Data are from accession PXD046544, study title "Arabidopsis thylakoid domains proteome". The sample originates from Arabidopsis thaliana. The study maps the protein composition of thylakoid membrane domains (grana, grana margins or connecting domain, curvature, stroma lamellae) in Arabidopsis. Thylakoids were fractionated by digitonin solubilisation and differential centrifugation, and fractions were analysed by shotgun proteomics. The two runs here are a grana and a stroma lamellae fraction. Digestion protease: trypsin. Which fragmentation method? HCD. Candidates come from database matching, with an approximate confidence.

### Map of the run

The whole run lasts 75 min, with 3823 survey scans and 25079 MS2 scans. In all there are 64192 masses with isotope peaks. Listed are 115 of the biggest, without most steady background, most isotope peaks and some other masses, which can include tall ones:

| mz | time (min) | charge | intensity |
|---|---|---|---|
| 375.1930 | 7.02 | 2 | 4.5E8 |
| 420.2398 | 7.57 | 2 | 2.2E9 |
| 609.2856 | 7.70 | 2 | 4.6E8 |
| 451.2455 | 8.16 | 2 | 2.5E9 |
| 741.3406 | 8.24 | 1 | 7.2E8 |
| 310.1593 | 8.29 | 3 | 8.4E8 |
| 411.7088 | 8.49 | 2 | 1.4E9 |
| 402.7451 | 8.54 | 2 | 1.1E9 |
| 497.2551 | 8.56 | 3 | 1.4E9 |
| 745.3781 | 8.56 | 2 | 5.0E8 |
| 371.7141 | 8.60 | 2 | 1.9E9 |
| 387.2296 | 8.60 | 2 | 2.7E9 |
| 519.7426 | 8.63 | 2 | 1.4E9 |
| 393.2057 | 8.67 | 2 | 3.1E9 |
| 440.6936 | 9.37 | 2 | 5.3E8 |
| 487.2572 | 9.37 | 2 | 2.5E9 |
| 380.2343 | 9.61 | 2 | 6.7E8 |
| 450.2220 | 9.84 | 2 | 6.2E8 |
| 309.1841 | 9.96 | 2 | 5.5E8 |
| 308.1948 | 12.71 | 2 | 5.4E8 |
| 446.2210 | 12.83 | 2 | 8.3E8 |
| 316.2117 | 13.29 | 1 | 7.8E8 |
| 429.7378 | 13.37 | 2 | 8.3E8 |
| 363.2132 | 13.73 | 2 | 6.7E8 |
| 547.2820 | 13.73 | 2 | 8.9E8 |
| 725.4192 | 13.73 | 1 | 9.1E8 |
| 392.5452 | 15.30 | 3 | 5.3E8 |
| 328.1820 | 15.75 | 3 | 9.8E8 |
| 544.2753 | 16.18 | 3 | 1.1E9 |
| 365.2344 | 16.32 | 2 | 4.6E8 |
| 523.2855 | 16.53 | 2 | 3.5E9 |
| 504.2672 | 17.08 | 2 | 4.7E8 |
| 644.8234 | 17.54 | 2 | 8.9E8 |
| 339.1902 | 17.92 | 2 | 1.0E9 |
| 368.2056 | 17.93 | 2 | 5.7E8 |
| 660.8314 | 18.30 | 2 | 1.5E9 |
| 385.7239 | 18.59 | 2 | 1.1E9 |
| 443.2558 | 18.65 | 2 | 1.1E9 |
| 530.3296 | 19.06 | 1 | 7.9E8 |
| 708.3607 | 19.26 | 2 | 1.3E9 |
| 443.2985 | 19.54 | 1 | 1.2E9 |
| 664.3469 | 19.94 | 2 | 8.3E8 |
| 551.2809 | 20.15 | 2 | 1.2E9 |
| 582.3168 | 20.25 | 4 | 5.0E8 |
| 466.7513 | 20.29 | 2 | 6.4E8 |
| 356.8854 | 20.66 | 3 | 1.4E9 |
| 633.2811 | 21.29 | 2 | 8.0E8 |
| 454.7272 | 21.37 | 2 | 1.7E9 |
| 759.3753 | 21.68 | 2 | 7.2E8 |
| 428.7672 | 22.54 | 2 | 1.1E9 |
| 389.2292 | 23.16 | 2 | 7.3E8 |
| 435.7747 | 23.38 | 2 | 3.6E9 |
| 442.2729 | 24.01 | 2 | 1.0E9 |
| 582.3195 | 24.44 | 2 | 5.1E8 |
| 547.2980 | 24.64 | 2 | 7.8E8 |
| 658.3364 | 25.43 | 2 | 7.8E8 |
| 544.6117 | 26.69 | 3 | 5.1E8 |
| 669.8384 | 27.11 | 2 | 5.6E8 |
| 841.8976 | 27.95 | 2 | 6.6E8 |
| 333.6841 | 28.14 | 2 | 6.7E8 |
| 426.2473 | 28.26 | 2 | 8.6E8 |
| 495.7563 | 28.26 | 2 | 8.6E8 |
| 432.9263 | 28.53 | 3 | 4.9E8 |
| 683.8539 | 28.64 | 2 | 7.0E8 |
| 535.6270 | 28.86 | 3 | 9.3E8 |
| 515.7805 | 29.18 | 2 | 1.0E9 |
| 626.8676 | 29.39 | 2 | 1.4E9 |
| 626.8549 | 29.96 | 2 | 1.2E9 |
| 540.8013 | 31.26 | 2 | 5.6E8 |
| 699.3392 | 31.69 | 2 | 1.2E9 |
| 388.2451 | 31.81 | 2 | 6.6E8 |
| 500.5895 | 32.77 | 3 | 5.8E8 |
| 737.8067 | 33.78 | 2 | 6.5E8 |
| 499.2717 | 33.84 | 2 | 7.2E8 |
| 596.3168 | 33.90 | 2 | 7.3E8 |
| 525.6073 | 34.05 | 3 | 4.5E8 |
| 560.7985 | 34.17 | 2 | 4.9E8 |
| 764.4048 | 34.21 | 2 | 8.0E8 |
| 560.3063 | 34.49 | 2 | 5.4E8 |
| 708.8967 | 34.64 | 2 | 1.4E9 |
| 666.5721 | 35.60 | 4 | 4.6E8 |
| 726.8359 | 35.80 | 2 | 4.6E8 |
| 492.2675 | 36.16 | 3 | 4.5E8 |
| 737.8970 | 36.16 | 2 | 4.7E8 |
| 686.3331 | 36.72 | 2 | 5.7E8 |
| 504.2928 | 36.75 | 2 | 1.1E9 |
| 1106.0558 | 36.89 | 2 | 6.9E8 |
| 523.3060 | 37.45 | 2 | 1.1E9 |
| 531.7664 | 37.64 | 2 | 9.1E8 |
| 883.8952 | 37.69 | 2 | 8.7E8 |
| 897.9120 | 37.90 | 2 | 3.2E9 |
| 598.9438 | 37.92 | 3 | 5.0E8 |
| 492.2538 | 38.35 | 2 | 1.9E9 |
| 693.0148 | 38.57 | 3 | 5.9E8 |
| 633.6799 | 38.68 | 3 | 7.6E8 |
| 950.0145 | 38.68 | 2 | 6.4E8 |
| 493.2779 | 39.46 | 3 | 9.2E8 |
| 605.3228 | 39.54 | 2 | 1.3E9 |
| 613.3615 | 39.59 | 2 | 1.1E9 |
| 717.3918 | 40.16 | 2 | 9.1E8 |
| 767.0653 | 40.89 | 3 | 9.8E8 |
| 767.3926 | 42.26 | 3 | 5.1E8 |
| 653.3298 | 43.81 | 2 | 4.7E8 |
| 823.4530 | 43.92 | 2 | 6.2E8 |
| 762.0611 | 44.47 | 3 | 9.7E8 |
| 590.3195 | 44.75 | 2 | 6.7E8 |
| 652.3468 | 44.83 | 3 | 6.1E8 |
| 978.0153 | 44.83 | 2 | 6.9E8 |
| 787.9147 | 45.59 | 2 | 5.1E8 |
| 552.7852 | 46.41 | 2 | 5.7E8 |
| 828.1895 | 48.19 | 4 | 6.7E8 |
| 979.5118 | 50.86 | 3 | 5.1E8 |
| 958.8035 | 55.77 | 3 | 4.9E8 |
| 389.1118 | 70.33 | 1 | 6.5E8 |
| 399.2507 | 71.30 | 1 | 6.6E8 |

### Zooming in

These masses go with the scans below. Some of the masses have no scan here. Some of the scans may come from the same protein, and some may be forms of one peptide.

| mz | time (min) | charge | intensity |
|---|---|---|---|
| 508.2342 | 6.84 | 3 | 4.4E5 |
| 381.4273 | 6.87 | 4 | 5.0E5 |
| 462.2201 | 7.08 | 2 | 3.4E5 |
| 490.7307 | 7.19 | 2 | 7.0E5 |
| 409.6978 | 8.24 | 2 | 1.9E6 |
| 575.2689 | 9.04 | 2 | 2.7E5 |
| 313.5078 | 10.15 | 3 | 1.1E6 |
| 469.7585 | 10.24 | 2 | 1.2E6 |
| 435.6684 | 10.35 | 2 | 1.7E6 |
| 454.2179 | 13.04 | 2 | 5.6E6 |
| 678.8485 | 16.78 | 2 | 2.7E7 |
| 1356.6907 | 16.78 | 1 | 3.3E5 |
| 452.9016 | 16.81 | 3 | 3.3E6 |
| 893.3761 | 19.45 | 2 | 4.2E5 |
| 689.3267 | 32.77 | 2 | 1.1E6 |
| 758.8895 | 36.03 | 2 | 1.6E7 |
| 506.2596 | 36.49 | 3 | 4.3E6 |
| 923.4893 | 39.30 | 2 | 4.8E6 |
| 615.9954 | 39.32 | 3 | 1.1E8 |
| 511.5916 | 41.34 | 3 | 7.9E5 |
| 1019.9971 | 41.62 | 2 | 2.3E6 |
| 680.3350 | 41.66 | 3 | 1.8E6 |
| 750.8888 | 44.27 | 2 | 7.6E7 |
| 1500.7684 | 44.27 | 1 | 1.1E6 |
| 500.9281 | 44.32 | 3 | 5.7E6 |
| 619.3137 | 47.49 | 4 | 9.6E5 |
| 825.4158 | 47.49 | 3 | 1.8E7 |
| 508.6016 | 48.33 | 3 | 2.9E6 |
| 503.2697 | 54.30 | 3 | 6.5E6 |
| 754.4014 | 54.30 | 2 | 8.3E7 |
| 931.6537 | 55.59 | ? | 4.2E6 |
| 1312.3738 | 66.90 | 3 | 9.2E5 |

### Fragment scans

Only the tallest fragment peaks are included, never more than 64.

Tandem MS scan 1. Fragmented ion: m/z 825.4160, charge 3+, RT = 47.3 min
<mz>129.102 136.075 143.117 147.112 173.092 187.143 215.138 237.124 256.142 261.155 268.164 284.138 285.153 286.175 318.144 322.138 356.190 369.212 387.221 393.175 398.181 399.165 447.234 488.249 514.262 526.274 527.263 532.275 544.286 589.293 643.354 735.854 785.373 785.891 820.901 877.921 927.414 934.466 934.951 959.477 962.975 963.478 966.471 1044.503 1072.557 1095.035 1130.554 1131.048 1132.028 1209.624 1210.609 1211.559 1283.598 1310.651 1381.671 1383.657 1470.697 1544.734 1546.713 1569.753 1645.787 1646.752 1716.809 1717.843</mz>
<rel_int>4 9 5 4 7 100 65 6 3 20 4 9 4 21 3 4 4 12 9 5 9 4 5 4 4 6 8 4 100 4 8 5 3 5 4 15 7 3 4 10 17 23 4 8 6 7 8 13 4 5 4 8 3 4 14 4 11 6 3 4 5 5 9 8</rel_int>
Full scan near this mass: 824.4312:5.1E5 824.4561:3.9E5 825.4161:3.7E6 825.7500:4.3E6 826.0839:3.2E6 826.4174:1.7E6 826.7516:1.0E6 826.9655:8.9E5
Annotated peaks:
544.286,y4
187.143,a2
215.138,b2
963.478,y17²⁺ iso1
286.175,b3
261.155,y2
962.975,y17²⁺
877.921,y15²⁺
1131.048,y20²⁺ iso1
369.212,b4-H2O
1470.697,y12
959.477,y8
136.075,imm(Y)
387.221,b4
284.138,internal PW
398.181,internal PWN
1044.503,y18²⁺
1130.554,y20²⁺
643.354,y5
527.263,y4-NH3
1095.035,y19²⁺
173.092,internal AT
1072.557,y9
526.274,y4-H2O
447.234,y3
393.175,internal ATYG
1209.624,y10
735.854,y12²⁺
285.153,internal GIN
532.275,b5-H2O
268.164,b3-H2O
820.901,y14²⁺
129.102,y1-H2O
1310.651,y11
589.293,b6-H2O
356.190,internal GINA
322.138,internal TYG
147.112,y1
1569.753,y13
256.142,internal PW-CO
785.373,y13²⁺
934.466,y16²⁺
Possible identities:
1) TLATYGINAVC[Carbamidomethyl]THLGC[Carbamidomethyl]VVPWNK (0.99)
From: Cytochrome b6-f complex iron-sulfur subunit, chloroplastic (petC, Q9ZR03)

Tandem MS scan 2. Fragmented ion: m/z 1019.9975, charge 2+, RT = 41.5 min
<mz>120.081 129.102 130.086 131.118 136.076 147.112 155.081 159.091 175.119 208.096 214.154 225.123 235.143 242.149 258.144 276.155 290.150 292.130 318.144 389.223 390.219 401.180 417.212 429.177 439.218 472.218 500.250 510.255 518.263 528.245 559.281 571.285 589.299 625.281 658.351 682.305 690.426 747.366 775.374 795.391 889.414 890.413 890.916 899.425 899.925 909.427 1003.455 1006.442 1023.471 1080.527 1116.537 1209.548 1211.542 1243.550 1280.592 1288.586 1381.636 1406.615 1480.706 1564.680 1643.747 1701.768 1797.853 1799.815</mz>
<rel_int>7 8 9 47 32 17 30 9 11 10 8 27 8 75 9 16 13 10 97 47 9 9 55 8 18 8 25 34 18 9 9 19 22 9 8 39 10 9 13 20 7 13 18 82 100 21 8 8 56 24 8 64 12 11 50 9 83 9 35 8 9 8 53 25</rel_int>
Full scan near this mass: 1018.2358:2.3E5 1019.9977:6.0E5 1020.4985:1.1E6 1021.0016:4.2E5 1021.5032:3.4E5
Annotated peaks:
899.925,y16²⁺ iso1
318.144,internal PGY
1381.636,y12
899.425,y16²⁺
242.149,b2
1209.548,y10
1023.471,y9
417.212,internal PGYV
1797.853,y16
1280.592,y11
682.305,y6
1480.706,y13
510.255,y4
136.076,imm(Y)
155.081,internal PG
225.123,b2-NH3
589.299,internal PGYVTA
909.427,y8
795.391,y7
890.916,y16-NH3²⁺
439.218,y3
518.263,internal PGYVT
147.112,y1
276.155,y2
890.413,y16-H2O²⁺
159.091,imm(W)
130.086,y1-NH3
559.281,b5
625.281,y5
258.144,y2-H2O
1643.747,y14
129.102,y1-H2O
1006.442,y9-NH3
214.154,a2
658.351,b6
Possible identities:
1) LQPGYVTAWNNLGDAYEK (0.99)
From: Tetratricopeptide repeat domain-containing protein PYG7, chloroplastic (PYG7, B9DHG0)

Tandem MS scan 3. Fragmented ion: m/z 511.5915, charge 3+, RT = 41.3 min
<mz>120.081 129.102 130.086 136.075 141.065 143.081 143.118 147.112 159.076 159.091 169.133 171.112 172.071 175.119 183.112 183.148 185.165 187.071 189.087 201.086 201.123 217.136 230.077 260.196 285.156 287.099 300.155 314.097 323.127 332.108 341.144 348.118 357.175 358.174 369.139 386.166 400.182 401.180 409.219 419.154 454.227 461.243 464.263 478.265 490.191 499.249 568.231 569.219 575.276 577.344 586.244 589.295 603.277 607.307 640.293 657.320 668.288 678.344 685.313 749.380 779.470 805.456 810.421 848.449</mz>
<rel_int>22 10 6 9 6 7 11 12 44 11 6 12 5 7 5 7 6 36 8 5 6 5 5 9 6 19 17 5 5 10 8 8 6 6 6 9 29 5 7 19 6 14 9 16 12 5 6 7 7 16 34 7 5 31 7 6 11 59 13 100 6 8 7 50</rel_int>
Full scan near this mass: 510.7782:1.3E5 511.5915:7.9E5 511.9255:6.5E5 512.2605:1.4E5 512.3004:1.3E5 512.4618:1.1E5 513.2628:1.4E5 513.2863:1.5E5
Annotated peaks:
749.380,y6
678.344,y5
848.449,y7
159.076,a2
187.071,b2
586.244,b6
607.307,y4
400.182,internal LGND
287.099,internal GND
419.154,internal AEW[Dioxidation]
300.155,b3
478.265,y3
461.243,y3-NH3
685.313,b7
171.112,internal LG
490.191,internal AAEW[Dioxidation]
147.112,y1
159.091,imm(W)
143.118,internal LG-CO
668.288,b7-NH3
129.102,y1-H2O
260.196,y2
386.166,internal GNDV
348.118,internal EW[Dioxidation]
569.219,b6-NH3
143.081,internal AA
589.295,y4-H2O
357.175,b4
568.231,b6-H2O
285.156,internal LGN
130.086,y1-NH3
657.320,a7
230.077,internal ND
201.086,internal AE
172.071,internal GN
Possible identities:
1) DALGNDVVAAEW[Dioxidation]LK (0.90)
From: Cytochrome b6-f complex iron-sulfur subunit, chloroplastic (petC, Q9ZR03)

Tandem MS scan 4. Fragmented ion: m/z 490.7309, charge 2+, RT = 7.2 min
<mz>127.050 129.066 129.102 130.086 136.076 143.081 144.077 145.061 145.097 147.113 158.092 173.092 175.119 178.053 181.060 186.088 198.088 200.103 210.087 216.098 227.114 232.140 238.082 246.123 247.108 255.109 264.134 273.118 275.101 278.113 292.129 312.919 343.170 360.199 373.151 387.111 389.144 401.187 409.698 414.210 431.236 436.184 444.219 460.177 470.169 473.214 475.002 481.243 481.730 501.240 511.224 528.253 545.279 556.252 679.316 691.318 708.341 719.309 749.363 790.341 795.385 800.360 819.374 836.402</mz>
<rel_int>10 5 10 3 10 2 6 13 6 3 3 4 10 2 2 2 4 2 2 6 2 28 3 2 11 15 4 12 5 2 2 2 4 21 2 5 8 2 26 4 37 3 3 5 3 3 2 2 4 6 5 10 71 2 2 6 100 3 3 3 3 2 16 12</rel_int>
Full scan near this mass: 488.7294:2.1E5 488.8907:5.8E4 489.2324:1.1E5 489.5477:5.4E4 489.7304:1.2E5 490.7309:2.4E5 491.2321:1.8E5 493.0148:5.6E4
Annotated peaks:
708.341,y6
545.279,y5
431.236,y4
232.140,y2
360.199,y3
819.374,y7-NH3
255.109,b3-H2O
145.061,b2
836.402,y7
273.118,b3
127.050,b2-H2O
175.119,y1
528.253,y5-NH3
136.076,imm(Y)
691.318,y6-NH3
216.098,internal SQ
481.730,p-H2O²⁺
343.170,y3-NH3
198.088,internal SQ-H2O
264.134,internal QY-CO
414.210,y4-NH3
158.092,y1-NH3
436.184,b4
186.088,internal NA
292.129,internal QY
278.113,internal YN
200.103,internal AQ
Possible identities:
1) GSQYNAQGR (0.99)
From: Cytochrome b6-f complex iron-sulfur subunit, chloroplastic (petC, Q9ZR03)

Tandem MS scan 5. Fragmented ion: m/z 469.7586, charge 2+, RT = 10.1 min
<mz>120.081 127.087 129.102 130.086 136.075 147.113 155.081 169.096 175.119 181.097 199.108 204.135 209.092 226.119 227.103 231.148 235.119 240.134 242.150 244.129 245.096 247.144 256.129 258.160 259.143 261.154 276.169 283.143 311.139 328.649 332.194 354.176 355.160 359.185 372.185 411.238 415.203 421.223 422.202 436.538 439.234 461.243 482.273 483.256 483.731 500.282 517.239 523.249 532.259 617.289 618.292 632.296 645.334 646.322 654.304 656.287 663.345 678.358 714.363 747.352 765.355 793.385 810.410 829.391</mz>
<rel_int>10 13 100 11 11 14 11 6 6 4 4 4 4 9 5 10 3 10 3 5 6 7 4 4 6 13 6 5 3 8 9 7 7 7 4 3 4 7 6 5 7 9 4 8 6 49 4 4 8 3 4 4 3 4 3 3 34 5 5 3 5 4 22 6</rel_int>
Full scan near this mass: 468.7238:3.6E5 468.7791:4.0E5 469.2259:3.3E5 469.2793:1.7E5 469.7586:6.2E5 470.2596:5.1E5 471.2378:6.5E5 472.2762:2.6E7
Annotated peaks:
129.102,y1-H2O
500.282,y5
663.345,y6
810.410,y7
147.113,y1
261.154,y2
136.075,imm(Y)
130.086,y1-NH3
120.081,imm(F)
240.134,internal PAA
461.243,p-NH3²⁺
332.194,y3
483.256,y5-NH3
439.234,b3
421.223,b3-H2O
354.176,internal PAAN
259.143,b2-NH3
169.096,internal PA
276.169,b2
422.202,b3-NH3
678.358,b6
283.143,internal FY-CO
244.129,y2-NH3
646.322,y6-NH3
793.385,y7-NH3
258.160,b2-H2O
411.238,a3
311.139,internal FY
Possible identities:
1) KFYPAANK (0.99)
From: Tetratricopeptide repeat domain-containing protein PYG7, chloroplastic (PYG7, B9DHG0)

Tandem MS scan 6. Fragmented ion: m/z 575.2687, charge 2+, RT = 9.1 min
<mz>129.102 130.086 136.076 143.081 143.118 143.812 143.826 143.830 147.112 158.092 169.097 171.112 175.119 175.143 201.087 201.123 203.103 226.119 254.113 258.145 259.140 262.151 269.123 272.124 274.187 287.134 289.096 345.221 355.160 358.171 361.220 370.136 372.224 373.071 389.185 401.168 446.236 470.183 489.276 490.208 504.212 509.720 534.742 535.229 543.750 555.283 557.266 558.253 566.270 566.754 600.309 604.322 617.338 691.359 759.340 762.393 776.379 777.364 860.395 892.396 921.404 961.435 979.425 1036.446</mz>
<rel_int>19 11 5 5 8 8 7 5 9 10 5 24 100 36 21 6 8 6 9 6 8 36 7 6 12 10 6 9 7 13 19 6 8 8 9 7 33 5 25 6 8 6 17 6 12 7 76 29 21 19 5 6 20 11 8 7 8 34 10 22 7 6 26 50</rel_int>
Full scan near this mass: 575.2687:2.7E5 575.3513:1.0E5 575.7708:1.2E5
Annotated peaks:
175.119,y1
1036.446,y9
262.151,y2
777.364,y6
979.425,y8
489.276,y4
171.112,b2
892.396,y7
566.270,p-H2O²⁺
617.338,y5
361.220,y3
566.754,p-NH3²⁺
158.092,y1-NH3
389.185,y6²⁺
143.118,a2
355.160,b4-H2O
258.145,b3
289.096,internal C[Carbamidomethyl]Q
509.720,y9-H2O²⁺
490.208,y8²⁺
600.309,y5-NH3
Possible identities:
1) LGSDC[Carbamidomethyl]QQVSR (0.99)
From: ABC transporter B family member 26, chloroplastic (ABCB26, Q8RY46)

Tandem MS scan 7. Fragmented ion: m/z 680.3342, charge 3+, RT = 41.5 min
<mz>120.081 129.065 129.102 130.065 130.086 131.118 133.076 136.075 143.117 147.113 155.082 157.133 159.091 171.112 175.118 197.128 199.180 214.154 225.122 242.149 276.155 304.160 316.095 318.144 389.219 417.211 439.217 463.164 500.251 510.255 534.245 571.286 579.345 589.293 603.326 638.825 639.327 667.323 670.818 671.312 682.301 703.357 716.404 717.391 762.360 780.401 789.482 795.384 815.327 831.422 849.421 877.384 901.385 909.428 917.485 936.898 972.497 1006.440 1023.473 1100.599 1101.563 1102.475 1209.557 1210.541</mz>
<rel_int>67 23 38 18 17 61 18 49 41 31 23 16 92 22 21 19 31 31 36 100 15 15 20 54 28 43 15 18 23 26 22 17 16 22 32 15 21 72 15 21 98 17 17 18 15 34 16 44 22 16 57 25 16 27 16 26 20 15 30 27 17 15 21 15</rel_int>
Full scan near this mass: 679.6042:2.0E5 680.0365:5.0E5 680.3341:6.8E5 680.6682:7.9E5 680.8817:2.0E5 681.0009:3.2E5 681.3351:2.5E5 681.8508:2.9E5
The same neutral mass as scan 2, at another charge and at about the same time. Recurring here: that scan's y2, y3, y4, y6, y7, y8, y9 and y10.
Annotated peaks:
242.149,b2
682.301,y6
159.091,imm(W)
318.144,internal PGY
136.075,imm(Y)
795.384,y7
417.211,internal PGYV
129.102,y1-H2O
225.122,b2-NH3
147.113,y1
214.154,a2
1023.473,y9
909.428,y8
510.255,y4
589.293,internal PGYVTA
1209.557,y10
130.086,y1-NH3
439.217,y3
1006.440,y9-NH3
276.155,y2
Possible identities:
1) LQPGYVTAWNNLGDAYEK (0.99)
From: Tetratricopeptide repeat domain-containing protein PYG7, chloroplastic (PYG7, B9DHG0)

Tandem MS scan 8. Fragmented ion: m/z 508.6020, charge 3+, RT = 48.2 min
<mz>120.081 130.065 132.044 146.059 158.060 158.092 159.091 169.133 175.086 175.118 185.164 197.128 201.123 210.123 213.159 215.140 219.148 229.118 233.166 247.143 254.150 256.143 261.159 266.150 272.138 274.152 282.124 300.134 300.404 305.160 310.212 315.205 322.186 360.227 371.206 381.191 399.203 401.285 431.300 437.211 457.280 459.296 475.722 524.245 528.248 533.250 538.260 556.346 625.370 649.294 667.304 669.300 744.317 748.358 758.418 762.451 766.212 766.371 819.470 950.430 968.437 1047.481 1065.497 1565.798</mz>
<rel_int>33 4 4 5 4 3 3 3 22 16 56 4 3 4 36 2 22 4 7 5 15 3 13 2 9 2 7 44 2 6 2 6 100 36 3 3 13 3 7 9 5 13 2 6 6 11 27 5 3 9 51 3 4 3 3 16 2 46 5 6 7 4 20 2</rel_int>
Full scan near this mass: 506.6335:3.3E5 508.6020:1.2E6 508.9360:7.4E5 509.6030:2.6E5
Annotated peaks:
322.186,y2
185.164,a2
667.304,y5
766.371,y6
300.134,internal PW[Oxidation]
213.159,b2
360.227,b3
120.081,imm(F)
538.260,y4
219.148,internal FV-CO
1065.497,y8
175.118,y1
261.159,internal LF
459.296,b4
399.203,internal VPW[Oxidation]
533.250,y8²⁺
272.138,internal PW[Oxidation]-CO
649.294,y5-H2O
437.211,y3
233.166,internal LF-CO
431.300,a4
968.437,y7
950.430,y7-H2O
305.160,y2-NH3
524.245,y8-H2O²⁺
247.143,internal FV
556.346,b5
457.280,internal LFVP
1047.481,y8-H2O
197.128,internal VP
229.118,internal VE
744.317,internal PW[Oxidation]VETD
169.133,internal VP-CO
748.358,y6-H2O
159.091,imm(W)
201.123,internal VE-CO
158.092,y1-NH3
758.418,b6
475.722,y7-H2O²⁺
Possible identities:
1) VLFVPW[Oxidation]VETDFR (0.90)
From: Cytochrome b6-f complex iron-sulfur subunit, chloroplastic (petC, Q9ZR03)

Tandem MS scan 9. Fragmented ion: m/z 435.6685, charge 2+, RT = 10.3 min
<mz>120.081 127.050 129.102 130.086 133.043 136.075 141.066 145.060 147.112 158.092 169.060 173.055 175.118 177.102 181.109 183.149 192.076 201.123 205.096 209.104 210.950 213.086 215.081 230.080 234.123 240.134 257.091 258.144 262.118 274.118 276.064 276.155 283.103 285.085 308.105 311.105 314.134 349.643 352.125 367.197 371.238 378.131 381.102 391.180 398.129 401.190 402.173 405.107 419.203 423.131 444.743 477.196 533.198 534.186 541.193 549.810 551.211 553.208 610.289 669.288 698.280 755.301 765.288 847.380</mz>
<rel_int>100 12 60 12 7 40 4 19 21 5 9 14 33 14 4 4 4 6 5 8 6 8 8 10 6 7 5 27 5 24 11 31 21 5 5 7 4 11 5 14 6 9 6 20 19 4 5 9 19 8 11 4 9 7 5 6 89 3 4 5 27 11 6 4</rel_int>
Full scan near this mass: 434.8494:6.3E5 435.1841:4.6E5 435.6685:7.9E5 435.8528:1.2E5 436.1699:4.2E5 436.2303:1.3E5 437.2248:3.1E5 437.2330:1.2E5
Annotated peaks:
120.081,imm(F)
551.211,y4
129.102,y1-H2O
276.155,y2
258.144,y2-H2O
698.280,y5
147.112,y1
391.180,y3
145.060,a2
177.102,internal GF-CO
173.055,b2
130.086,y1-NH3
349.643,y5²⁺
276.064,internal C[Carbamidomethyl]D
755.301,y6
533.198,y4-H2O
405.107,internal C[Carbamidomethyl]DE
423.131,internal FC[Carbamidomethyl]D
133.043,imm(C(cam))
534.186,y4-NH3
308.105,internal FC[Carbamidomethyl]
205.096,internal GF
Possible identities:
1) DGFC[Carbamidomethyl]DEK (0.99)
From: Thylakoid lumenal protein TL20.3, chloroplastic (TL20.3, Q8H1Q1)

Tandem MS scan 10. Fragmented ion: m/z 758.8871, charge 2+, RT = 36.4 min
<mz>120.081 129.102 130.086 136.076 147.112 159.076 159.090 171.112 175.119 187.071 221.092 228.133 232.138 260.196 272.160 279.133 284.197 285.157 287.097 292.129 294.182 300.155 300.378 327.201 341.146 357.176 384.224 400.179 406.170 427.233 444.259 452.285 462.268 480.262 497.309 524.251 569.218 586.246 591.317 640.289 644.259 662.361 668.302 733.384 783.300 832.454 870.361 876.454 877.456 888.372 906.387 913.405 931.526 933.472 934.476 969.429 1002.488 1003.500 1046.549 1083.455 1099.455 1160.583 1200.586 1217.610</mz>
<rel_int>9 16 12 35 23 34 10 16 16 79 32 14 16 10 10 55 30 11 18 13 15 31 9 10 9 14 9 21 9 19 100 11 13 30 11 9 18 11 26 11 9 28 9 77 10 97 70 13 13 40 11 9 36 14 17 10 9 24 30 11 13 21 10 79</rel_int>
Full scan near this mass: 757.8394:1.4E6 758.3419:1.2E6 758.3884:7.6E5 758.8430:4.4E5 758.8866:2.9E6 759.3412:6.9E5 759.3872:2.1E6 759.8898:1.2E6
Compared with scan 3, this peptide measures about 15.99 Da lighter. Shared peaks include that scan's b2, b3, b4, b6, y1 and y2. Shifted by that mass: that scan's y3 to 462.268, y4 to 591.317, y6 to 733.384, y7 to 832.454.
Annotated peaks:
444.259,y3-H2O
832.454,y7
187.071,b2
1217.610,y11
733.384,y6
931.526,y8
159.076,a2
300.155,b3
1046.549,y9
591.317,y4
147.112,y1
400.179,internal LGND
1160.583,y10
569.218,b6-NH3
287.097,internal GND
171.112,internal LG
129.102,y1-H2O
357.176,b4
462.268,y3
130.086,y1-NH3
586.246,b6
285.157,internal LGN
1200.586,y11-NH3
272.160,a3
159.090,imm(W)
260.196,y2
Possible identities:
1) DALGNDVVAAEW[Oxidation]LK (0.90)
From: Cytochrome b6-f complex iron-sulfur subunit, chloroplastic (petC, Q9ZR03)

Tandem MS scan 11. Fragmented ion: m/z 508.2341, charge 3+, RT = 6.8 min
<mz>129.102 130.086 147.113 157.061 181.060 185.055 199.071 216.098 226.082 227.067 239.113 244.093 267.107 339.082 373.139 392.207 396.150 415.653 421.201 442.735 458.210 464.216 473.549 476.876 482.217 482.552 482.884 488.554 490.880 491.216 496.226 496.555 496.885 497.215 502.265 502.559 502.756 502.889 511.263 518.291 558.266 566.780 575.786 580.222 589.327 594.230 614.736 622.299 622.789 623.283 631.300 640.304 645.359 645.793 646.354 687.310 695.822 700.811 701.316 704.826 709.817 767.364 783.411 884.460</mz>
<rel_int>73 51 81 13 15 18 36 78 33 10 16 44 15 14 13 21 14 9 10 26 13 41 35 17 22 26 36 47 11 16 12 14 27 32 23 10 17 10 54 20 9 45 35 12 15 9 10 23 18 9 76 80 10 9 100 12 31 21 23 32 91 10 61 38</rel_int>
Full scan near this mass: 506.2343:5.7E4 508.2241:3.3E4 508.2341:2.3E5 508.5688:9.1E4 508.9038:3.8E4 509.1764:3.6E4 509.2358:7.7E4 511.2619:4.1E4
Annotated peaks:
646.354,y7
147.113,y1
640.304,y12²⁺
216.098,a2
631.300,y12-H2O²⁺
129.102,y1-H2O
783.411,y8
511.263,y10²⁺
130.086,y1-NH3
566.780,y11-H2O²⁺
244.093,b2
884.460,y9
575.786,y11²⁺
226.082,b2-H2O
704.826,y13²⁺
695.822,y13-H2O²⁺
442.735,y9²⁺
502.265,y10-H2O²⁺
392.207,y8²⁺
518.291,y5
502.756,y10-NH3²⁺
239.113,internal HT
267.107,internal EH
589.327,y6
396.150,internal EEH
373.139,b3
227.067,b2-NH3
502.889,p-NH3³⁺ iso1
502.559,p-NH3³⁺
Possible identities:
1) NEEEHTHGANSGLK (0.99)
From: L-ascorbate peroxidase 3 (APX3, Q42564)

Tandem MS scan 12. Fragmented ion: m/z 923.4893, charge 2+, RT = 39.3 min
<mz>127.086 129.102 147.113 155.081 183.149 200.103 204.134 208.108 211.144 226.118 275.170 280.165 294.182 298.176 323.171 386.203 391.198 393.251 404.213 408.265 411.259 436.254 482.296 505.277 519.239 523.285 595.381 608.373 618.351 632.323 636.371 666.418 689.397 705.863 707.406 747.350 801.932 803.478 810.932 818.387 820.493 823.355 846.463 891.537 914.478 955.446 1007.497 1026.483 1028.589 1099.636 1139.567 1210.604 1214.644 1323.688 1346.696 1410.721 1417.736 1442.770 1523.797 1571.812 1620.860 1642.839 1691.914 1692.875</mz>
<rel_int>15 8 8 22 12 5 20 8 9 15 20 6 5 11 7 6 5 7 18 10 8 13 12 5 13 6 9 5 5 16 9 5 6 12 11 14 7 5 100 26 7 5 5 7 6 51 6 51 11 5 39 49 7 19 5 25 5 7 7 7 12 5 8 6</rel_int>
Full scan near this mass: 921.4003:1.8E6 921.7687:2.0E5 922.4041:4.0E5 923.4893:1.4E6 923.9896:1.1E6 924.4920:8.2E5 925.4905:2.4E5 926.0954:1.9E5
Annotated peaks:
810.932,y16²⁺
1026.483,y10
955.446,y9
1210.604,y12
1139.567,y11
818.387,y8
1410.721,y14
155.081,b2
275.170,y3
204.134,y2
1323.688,y13
404.213,y4
632.323,y6
226.118,b3
127.086,a2
747.350,y7
436.254,b5
519.239,y5
1620.860,y16
482.296,internal PLSLA
705.863,y14²⁺
183.149,internal PL-CO
1028.589,b11
298.176,internal PLS
707.406,b8
636.371,b7
211.144,internal PL
595.381,internal PLSLAL
208.108,b3-H2O
129.102,y1-H2O
147.113,y1
411.259,internal PLSL
323.171,b4
1523.797,y15
801.932,y16-H2O²⁺
1214.644,b13
1571.812,b16
820.493,b9
1442.770,b15
280.165,internal PLS-H2O
914.478,p-H2O²⁺
523.285,b6
386.203,y4-H2O
689.397,b8-H2O
1642.839,b17
608.373,a7
505.277,b6-H2O
Possible identities:
1) GPAPLSLALAHADIDEAGK (0.99)
From: Cytochrome b6-f complex iron-sulfur subunit, chloroplastic (petC, Q9ZR03)

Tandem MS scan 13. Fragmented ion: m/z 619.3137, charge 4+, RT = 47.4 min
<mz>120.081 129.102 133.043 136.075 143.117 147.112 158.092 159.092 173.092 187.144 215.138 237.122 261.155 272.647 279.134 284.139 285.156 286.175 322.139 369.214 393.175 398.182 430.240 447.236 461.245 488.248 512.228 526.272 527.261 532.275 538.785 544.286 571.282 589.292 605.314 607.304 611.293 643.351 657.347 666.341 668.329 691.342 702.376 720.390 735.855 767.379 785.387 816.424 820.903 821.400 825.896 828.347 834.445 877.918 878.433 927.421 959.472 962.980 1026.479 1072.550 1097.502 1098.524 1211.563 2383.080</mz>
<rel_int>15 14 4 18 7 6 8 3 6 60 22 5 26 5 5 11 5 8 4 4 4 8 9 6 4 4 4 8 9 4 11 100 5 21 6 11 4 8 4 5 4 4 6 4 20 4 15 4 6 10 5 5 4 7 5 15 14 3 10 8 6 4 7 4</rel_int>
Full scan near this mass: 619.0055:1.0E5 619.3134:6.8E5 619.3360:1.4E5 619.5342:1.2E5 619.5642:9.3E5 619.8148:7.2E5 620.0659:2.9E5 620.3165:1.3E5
Same neutral mass as scan 1, in a different charge state and at about the same time. Recurring here: that scan's y5, y8, y9, y12²⁺, y13²⁺, y14²⁺, y15²⁺ and y17²⁺.
Annotated peaks:
544.286,y4
187.144,a2
261.155,y2
215.138,b2
589.292,b6-H2O
735.855,y12²⁺
136.075,imm(Y)
785.387,y13²⁺
959.472,y8
129.102,y1-H2O
284.139,internal PW
607.304,b6
821.400,y14²⁺ iso1
527.261,y4-NH3
286.175,b3
643.351,y5
1072.550,y9
398.182,internal PWN
526.272,y4-H2O
877.918,y15²⁺
147.112,y1
447.236,y3
702.376,b7-H2O
820.903,y14²⁺
173.092,internal AT
605.314,y10²⁺
272.647,y4²⁺
285.156,internal GIN
133.043,imm(C(cam))
1098.524,b20-H2O²⁺
322.139,internal TYG
532.275,b5-H2O
720.390,b7
369.214,b4-H2O
512.228,internal C[Carbamidomethyl]THL
393.175,internal ATYG
816.424,b8-H2O
834.445,b8
159.092,imm(W)
962.980,y17²⁺
Possible identities:
1) TLATYGINAVC[Carbamidomethyl]THLGC[Carbamidomethyl]VVPWNK (0.99)
From: Cytochrome b6-f complex iron-sulfur subunit, chloroplastic (petC, Q9ZR03)

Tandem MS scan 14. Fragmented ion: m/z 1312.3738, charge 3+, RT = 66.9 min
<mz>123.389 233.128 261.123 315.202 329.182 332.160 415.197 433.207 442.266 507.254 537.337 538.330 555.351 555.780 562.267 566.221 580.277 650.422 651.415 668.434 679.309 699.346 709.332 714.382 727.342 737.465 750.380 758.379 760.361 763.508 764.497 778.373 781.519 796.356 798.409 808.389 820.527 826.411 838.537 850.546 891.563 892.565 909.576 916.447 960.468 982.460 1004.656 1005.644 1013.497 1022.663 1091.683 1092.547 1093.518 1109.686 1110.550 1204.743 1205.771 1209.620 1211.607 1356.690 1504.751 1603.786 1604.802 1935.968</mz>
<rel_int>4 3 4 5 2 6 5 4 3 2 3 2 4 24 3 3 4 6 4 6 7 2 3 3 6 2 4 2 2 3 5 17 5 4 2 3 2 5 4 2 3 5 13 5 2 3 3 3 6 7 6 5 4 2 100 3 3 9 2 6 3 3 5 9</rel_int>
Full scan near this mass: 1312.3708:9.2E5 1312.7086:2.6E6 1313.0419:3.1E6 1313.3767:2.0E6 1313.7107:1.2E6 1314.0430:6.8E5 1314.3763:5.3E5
Annotated peaks:
1110.550,y14
555.780,y14²⁺
909.576,b9
1209.620,y15
1935.968,y21
679.309,internal PTGYM[Oxidation]L
1022.663,b10
1356.690,y16
1091.683,b11-H2O
1013.497,y13
668.434,b6
727.342,internal PYATFF
332.160,internal PYA
650.422,b6-H2O
1092.547,y14-H2O
781.519,b7
764.497,b7-NH3
916.447,y12
315.202,y3
1604.802,y18
580.277,internal PYATF
555.351,b5
1093.518,y14-NH3
261.123,internal PY
433.207,internal PYAT
838.537,b8
1504.751,y31-H2O²⁺
442.266,b4
763.508,b7-H2O
891.563,b9-H2O
537.337,b5-H2O
1004.656,b10-H2O
233.128,internal PY-CO
758.379,y10
1109.686,b11
507.254,y13²⁺
820.527,b8-H2O
329.182,b3
Possible identities:
1) TLNLLLLGALSLPTGYM[Oxidation]LVPYATFFVPPGTGGGGGGTPAK (0.90)
From: Cytochrome b6-f complex iron-sulfur subunit, chloroplastic (petC, Q9ZR03)

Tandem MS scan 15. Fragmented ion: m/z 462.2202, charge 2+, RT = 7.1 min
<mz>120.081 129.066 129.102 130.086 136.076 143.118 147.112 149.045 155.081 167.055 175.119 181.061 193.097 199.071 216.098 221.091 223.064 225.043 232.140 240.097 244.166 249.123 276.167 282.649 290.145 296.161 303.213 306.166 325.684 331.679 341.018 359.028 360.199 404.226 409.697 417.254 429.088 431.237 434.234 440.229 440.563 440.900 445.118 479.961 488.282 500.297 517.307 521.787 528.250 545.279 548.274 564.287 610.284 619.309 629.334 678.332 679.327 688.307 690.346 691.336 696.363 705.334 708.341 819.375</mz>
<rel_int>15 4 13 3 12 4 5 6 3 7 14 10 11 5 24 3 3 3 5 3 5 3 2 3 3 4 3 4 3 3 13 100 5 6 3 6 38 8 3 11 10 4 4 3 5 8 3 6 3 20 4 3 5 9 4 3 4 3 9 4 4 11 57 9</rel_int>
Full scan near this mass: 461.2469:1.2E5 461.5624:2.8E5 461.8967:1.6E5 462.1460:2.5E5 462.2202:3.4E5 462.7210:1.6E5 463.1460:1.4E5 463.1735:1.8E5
Relative to scan 4, the neutral mass is about 57.02 Da lighter. The peaks in common include scan 4's y1, y2, y3, y4, y5 and y6. Moved by the same mass: scan 4's b3 to 216.098 (b2 here).
Annotated peaks:
708.341,y6
216.098,b2
545.279,y5
175.119,y1
136.076,imm(Y)
819.375,y7-NH3
431.237,y4
232.140,y2
199.071,b2-NH3
360.199,y3
528.250,y5-NH3
Possible identities:
1) SQYNAQGR (0.99)
From: Cytochrome b6-f complex iron-sulfur subunit, chloroplastic (petC, Q9ZR03)

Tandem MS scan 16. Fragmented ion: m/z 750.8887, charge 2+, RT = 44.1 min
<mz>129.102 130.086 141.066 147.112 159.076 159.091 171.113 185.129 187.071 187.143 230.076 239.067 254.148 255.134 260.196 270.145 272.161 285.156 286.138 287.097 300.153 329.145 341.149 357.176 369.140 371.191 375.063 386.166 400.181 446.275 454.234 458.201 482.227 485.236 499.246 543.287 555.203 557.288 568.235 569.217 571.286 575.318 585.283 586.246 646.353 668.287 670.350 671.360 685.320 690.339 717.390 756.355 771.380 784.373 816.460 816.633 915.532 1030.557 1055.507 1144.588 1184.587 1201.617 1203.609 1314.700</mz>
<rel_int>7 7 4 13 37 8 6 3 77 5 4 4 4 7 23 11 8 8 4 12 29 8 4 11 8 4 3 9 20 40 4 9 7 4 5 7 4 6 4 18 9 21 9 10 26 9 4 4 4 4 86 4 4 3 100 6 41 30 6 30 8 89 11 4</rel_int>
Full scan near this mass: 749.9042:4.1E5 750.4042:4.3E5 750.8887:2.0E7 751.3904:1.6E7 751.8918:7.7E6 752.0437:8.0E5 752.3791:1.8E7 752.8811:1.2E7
Against scan 10, this peptide measures about 16.00 Da lighter. The peaks in common include scan 10's b2, b3, b4, b6, y1 and y2. Moved by the same mass: that scan's y3 to 446.275, y4 to 575.318, y6 to 717.390, y7 to 816.460, y8 to 915.532.
Annotated peaks:
816.460,y7
1201.617,y11
717.390,y6
187.071,b2
915.532,y8
446.275,y3
159.076,a2
1030.557,y9
1144.588,y10
300.153,b3
646.353,y5
260.196,y2
575.318,y4
400.181,internal LGND
569.217,b6-NH3
147.112,y1
287.097,internal GND
357.176,b4
586.246,b6
458.201,internal AAEW
668.287,b7-NH3
386.166,internal GNDV
285.156,internal LGN
1184.587,y11-NH3
329.145,internal NDV
159.091,imm(W)
272.161,a3
130.086,y1-NH3
129.102,y1-H2O
171.113,internal LG
1055.507,b11
568.235,b6-H2O
371.191,internal VAAE
1314.700,y12
685.320,b7
230.076,internal ND
784.373,b8
185.129,internal AL
Possible identities:
1) DALGNDVVAAEWLK (0.99)
From: Cytochrome b6-f complex iron-sulfur subunit, chloroplastic (petC, Q9ZR03)

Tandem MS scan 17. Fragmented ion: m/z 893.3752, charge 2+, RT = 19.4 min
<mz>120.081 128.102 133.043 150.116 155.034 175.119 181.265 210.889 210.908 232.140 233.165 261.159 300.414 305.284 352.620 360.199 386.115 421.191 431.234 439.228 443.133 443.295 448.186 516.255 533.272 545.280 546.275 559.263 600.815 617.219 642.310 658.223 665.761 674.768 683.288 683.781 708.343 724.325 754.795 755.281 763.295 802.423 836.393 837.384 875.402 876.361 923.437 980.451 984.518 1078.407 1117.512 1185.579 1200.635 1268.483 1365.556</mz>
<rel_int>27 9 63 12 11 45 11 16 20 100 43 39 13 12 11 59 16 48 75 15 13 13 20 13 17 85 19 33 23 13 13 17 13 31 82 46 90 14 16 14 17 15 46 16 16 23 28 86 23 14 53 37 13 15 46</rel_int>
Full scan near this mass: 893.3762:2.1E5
Against scan 4, the neutral mass is about 805.29 Da heavier. Recurring here: that scan's y1, y2, y3, y4, y5, y6 and y7. Shifted by that mass: that scan's b3 to 1078.407 (b9 here).
Annotated peaks:
232.140,y2
708.343,y6
980.451,y9
545.280,y5
683.288,y12²⁺
431.234,y4
133.043,imm(C(cam))
360.199,y3
1117.512,y10
421.191,b3
1365.556,y12
836.393,y7
175.119,y1
233.165,a2
261.159,b2
559.263,y10²⁺
674.768,y12-NH3²⁺
923.437,y8
120.081,imm(F)
763.295,y13²⁺
658.223,internal PC[Trioxidation]HGSQ
386.115,internal PC[Trioxidation]H
754.795,y13-NH3²⁺
1268.483,y11
1078.407,b9
443.133,internal PC[Trioxidation]HG
Possible identities:
1) FLC[Carbamidomethyl]PC[Trioxidation]HGSQYNAQGR (0.90)
From: Cytochrome b6-f complex iron-sulfur subunit, chloroplastic (petC, Q9ZR03)

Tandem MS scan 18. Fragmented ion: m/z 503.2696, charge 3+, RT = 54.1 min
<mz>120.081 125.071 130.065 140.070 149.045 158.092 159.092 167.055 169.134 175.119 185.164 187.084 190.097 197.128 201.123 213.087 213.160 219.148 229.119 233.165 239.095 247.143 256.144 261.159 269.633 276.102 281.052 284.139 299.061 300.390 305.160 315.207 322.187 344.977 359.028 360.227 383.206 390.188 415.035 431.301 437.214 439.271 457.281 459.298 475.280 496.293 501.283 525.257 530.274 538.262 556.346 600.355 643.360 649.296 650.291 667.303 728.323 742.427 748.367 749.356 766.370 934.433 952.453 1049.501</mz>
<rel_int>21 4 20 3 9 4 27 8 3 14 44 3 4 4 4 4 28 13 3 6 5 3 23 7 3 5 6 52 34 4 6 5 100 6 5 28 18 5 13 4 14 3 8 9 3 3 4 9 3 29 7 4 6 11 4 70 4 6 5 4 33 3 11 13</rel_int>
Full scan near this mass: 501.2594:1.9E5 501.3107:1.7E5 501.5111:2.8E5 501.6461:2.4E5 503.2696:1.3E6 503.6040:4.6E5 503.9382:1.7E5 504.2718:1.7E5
Compared with scan 8, this peptide measures about 16.00 Da lighter. Recurring here: scan 8's b4, b5, y1, y2, y3, y4, y5 and y6. Shifted by that mass, divided by the ion's charge: scan 8's b6 to 742.427, y7 to 952.453, y8 to 1049.501, y8²⁺ to 525.257.
Annotated peaks:
322.187,y2
667.303,y5
284.139,internal PW
185.164,a2
766.370,y6
538.262,y4
213.160,b2
360.227,b3
159.092,imm(W)
256.144,internal PW-CO
120.081,imm(F)
383.206,internal VPW
175.119,y1
437.214,y3
1049.501,y8
219.148,internal FV-CO
649.296,y5-H2O
952.453,y7
459.298,b4
525.257,y8²⁺
457.281,internal LFVP
261.159,internal LF
556.346,b5
742.427,b6
305.160,y2-NH3
233.165,internal LF-CO
748.367,y6-H2O
158.092,y1-NH3
431.301,a4
197.128,internal VP
201.123,internal VE-CO
728.323,internal PWVETD
247.143,internal FV
530.274,internal FVPW
229.119,internal VE
934.433,y7-H2O
169.134,internal VP-CO
269.633,y4²⁺
Possible identities:
1) VLFVPWVETDFR (0.99)
From: Cytochrome b6-f complex iron-sulfur subunit, chloroplastic (petC, Q9ZR03)

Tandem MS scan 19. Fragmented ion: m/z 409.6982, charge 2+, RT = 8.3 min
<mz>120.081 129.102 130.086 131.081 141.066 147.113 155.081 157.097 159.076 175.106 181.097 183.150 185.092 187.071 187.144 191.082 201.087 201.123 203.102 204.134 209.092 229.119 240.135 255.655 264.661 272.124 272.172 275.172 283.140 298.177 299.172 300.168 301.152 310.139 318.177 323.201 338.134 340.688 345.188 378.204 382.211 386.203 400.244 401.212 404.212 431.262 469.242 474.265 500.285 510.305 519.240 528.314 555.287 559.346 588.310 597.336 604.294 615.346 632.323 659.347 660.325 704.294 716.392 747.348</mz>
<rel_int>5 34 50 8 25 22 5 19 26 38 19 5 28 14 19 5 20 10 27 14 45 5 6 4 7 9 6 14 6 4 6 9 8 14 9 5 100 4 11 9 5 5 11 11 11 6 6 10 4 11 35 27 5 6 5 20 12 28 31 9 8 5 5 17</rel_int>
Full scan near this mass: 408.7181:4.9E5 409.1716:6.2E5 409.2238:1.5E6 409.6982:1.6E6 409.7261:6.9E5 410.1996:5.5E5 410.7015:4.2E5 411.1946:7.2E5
Compared with scan 12, the neutral mass is about 1027.58 Da lighter. Shared peaks include that scan's y1, y2, y3, y4, y5, y6 and y7.
Annotated peaks:
130.086,y1-NH3
519.240,y5
129.102,y1-H2O
632.323,y6
159.076,a2
147.113,y1
747.348,y7
275.172,y3
204.134,y2
187.071,b2
404.212,y4
386.203,y4-H2O
Possible identities:
1) ADIDEAGK (0.99)
From: Cytochrome b6-f complex iron-sulfur subunit, chloroplastic (petC, Q9ZR03)

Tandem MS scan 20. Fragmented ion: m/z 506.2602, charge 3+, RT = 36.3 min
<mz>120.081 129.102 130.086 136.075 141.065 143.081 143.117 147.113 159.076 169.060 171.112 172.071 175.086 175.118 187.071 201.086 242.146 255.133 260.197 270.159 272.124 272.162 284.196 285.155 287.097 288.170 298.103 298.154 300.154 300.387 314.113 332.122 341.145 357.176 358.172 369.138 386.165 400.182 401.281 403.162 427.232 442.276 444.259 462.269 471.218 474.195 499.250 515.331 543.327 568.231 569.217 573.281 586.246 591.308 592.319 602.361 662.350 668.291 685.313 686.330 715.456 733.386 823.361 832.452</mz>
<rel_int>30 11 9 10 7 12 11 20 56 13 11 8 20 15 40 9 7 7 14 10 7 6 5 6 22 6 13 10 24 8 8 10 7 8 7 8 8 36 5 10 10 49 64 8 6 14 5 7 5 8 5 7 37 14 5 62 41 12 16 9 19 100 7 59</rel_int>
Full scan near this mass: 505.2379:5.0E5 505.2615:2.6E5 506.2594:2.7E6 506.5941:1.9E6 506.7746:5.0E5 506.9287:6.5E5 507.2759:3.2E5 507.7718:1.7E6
Same neutral mass as scan 10, in a different charge state and at about the same time. The peaks in common include scan 10's b4, b6, y1, y2, y3, y4, y6 and y7.
Annotated peaks:
733.386,y6
444.259,y3-H2O
832.452,y7
159.076,a2
662.350,y5
187.071,b2
586.246,b6
400.182,internal LGND
300.154,b3
287.097,internal GND
147.113,y1
685.313,b7
591.308,y4
474.195,internal AAEW[Oxidation]
260.197,y2
169.060,b2-H2O
143.081,internal AA
668.291,b7-NH3
129.102,y1-H2O
143.117,internal LG-CO
171.112,internal LG
403.162,internal AEW[Oxidation]
332.122,internal EW[Oxidation]
130.086,y1-NH3
201.086,internal AE
462.269,y3
314.113,internal EW[Oxidation]-H2O
568.231,b6-H2O
386.165,internal GNDV
357.176,b4
172.071,internal GN
272.124,internal AAE
285.155,internal LGN
471.218,b5
272.162,a3
569.217,b6-NH3
Possible identities:
1) DALGNDVVAAEW[Oxidation]LK (0.90)
From: Cytochrome b6-f complex iron-sulfur subunit, chloroplastic (petC, Q9ZR03)

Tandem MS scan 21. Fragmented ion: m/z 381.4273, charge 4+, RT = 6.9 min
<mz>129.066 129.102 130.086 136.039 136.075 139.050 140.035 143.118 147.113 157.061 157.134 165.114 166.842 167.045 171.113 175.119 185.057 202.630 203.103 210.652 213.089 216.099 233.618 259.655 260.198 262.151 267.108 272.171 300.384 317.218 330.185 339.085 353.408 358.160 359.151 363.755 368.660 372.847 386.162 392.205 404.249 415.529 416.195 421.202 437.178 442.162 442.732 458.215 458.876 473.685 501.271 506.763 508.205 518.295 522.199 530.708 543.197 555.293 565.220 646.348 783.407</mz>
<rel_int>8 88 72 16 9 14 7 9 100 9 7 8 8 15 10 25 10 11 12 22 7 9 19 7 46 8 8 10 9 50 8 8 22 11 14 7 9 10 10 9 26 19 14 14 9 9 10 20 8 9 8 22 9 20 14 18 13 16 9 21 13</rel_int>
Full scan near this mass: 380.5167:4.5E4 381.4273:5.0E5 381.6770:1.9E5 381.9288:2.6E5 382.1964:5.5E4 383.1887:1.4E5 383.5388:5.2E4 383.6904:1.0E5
The same neutral mass as scan 11, at another charge and at about the same time. The peaks in common include that scan's y1, y5, y7, y8, y8²⁺ and y9²⁺.
Annotated peaks:
147.113,y1
129.102,y1-H2O
130.086,y1-NH3
317.218,y3
260.198,y2
404.249,y4
646.348,y7
518.295,y5
783.407,y8
202.630,y4²⁺
442.732,y9²⁺
216.099,a2
392.205,y8²⁺
501.271,y5-NH3
259.655,y5²⁺
Possible identities:
1) NEEEHTHGANSGLK (0.99)
From: L-ascorbate peroxidase 3 (APX3, Q42564)

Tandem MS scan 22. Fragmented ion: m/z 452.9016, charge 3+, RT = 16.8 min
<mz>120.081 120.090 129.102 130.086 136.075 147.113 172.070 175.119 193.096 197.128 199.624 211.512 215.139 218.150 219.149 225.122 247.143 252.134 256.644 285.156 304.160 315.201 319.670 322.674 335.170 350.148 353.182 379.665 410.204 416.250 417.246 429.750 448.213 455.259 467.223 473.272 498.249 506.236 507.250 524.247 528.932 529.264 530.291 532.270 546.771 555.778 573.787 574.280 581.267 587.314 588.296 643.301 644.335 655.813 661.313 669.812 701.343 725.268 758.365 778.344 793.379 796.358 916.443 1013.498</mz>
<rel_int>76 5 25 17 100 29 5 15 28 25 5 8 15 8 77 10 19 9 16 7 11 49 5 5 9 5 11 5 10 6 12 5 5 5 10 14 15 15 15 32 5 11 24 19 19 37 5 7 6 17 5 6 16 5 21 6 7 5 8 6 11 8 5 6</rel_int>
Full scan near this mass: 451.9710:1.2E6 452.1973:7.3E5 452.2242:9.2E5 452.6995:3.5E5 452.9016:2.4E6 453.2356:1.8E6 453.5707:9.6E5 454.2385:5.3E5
Relative to scan 14, the neutral mass is about 2578.42 Da lighter. Recurring here: scan 14's y3, y12, y13, y13²⁺ and y14²⁺.
Annotated peaks:
219.149,a2
120.081,imm(F)
315.201,y3
555.778,y14²⁺
147.113,y1
197.128,internal VP
129.102,y1-H2O
530.291,y6
247.143,b2
546.771,y14-H2O²⁺
587.314,y7
130.086,y1-NH3
644.335,y8
256.644,y6-H2O²⁺
498.249,y13-H2O²⁺
507.250,y13²⁺
473.272,y5
353.182,internal PPGT
467.223,internal PPGTGG
410.204,internal PPGTG
252.134,internal PPG
218.150,y2
285.156,y7-H2O²⁺
416.250,y4
1013.498,y13
199.624,y4-H2O²⁺
916.443,y12
172.070,internal GGG
322.674,y8²⁺
455.259,y5-H2O
Possible identities:
1) FVPPGTGGGGGGTPAK (0.99)
From: Cytochrome b6-f complex iron-sulfur subunit, chloroplastic (petC, Q9ZR03)

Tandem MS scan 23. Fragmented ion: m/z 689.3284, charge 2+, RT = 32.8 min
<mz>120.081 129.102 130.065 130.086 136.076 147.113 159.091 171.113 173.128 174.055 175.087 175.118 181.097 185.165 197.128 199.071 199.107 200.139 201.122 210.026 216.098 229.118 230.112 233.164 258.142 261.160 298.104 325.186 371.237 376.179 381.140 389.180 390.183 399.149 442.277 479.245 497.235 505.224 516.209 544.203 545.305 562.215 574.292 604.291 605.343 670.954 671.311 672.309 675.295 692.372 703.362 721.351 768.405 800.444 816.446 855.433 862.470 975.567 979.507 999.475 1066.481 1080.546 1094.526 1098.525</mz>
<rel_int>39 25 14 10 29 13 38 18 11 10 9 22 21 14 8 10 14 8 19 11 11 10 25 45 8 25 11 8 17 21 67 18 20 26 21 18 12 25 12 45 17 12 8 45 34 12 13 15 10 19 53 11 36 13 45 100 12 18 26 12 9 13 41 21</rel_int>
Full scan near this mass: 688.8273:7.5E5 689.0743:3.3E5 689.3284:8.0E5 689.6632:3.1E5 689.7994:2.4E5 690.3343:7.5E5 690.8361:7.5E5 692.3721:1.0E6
Annotated peaks:
855.433,b8-H2O
381.140,b4-H2O
703.362,y6
816.446,y7
604.291,y5
544.203,b5-H2O
136.076,imm(Y)
979.507,y8
399.149,b4
129.102,y1-H2O
505.224,y4
181.097,internal PT-H2O
1098.525,b10-H2O
376.179,y3
201.122,internal VE-CO
171.113,internal PT-CO
199.107,internal PT
1080.546,y9
147.113,y1
562.215,b5
298.104,b3
130.086,y1-NH3
229.118,internal VE
675.295,b6
Possible identities:
1) [Formyl]-GDPTYLVVENDK (0.90)
From: Cytochrome b6-f complex iron-sulfur subunit, chloroplastic (petC, Q9ZR03)

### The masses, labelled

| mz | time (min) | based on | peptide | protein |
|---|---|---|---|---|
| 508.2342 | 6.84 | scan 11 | NEEEHTHGANSGLK | APX3 |
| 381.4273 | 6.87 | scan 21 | NEEEHTHGANSGLK | APX3 |
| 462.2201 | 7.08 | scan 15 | SQYNAQGR | petC |
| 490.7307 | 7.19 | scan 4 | GSQYNAQGR | petC |
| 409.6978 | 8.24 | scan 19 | ADIDEAGK | petC |
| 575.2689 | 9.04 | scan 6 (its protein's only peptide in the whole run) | LGSDC[Carbamidomethyl]QQVSR | ABCB26 (rests on one peptide) |
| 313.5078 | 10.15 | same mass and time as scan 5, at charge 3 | KFYPAANK | PYG7 |
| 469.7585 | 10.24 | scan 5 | KFYPAANK | PYG7 |
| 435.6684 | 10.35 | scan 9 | DGFC[Carbamidomethyl]DEK | TL20.3 |
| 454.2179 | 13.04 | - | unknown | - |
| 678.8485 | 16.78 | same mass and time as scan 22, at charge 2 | FVPPGTGGGGGGTPAK | petC |
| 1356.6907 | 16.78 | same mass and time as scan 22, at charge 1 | FVPPGTGGGGGGTPAK | petC |
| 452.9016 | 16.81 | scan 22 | FVPPGTGGGGGGTPAK | petC |
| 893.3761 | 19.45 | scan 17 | FLC[Carbamidomethyl]PC[Trioxidation]HGSQYNAQGR | petC |
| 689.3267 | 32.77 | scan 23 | [Formyl]-GDPTYLVVENDK | petC |
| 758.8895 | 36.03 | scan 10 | DALGNDVVAAEW[Oxidation]LK | petC |
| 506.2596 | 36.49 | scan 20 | DALGNDVVAAEW[Oxidation]LK | petC |
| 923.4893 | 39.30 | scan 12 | GPAPLSLALAHADIDEAGK | petC |
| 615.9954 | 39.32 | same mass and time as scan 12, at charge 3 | GPAPLSLALAHADIDEAGK | petC |
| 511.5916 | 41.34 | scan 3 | DALGNDVVAAEW[Dioxidation]LK | petC |
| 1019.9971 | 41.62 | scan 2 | LQPGYVTAWNNLGDAYEK | PYG7 |
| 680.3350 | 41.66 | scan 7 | LQPGYVTAWNNLGDAYEK | PYG7 |
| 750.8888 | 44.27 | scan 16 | DALGNDVVAAEWLK | petC |
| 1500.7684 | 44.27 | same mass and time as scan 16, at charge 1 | DALGNDVVAAEWLK | petC |
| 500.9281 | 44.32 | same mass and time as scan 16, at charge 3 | DALGNDVVAAEWLK | petC |
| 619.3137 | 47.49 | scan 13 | TLATYGINAVC[Carbamidomethyl]THLGC[Carbamidomethyl]VVPWNK | petC |
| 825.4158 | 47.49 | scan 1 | TLATYGINAVC[Carbamidomethyl]THLGC[Carbamidomethyl]VVPWNK | petC |
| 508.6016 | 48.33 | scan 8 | VLFVPW[Oxidation]VETDFR | petC |
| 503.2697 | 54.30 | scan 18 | VLFVPWVETDFR | petC |
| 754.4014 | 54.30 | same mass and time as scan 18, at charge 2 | VLFVPWVETDFR | petC |
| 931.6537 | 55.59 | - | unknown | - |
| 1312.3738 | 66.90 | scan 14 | TLNLLLLGALSLPTGYM[Oxidation]LVPYATFFVPPGTGGGGGGTPAK | petC |

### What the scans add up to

- Scans 1, 3, 4, 8, 10, 12, 13, 14, 15, 16, 17, 18, 19, 20, 22 and 23: 11 peptides of Cytochrome b6-f complex iron-sulfur subunit, chloroplastic (petC, Q9ZR03). These scans cover residues 67-120, 135-168, 173-187 and 191-221 of its 229 residues.
- Scans 2, 5 and 7: 2 peptides of Tetratricopeptide repeat domain-containing protein PYG7, chloroplastic (PYG7, B9DHG0). These scans cover residues 182-189 and 235-252 of its 301 residues.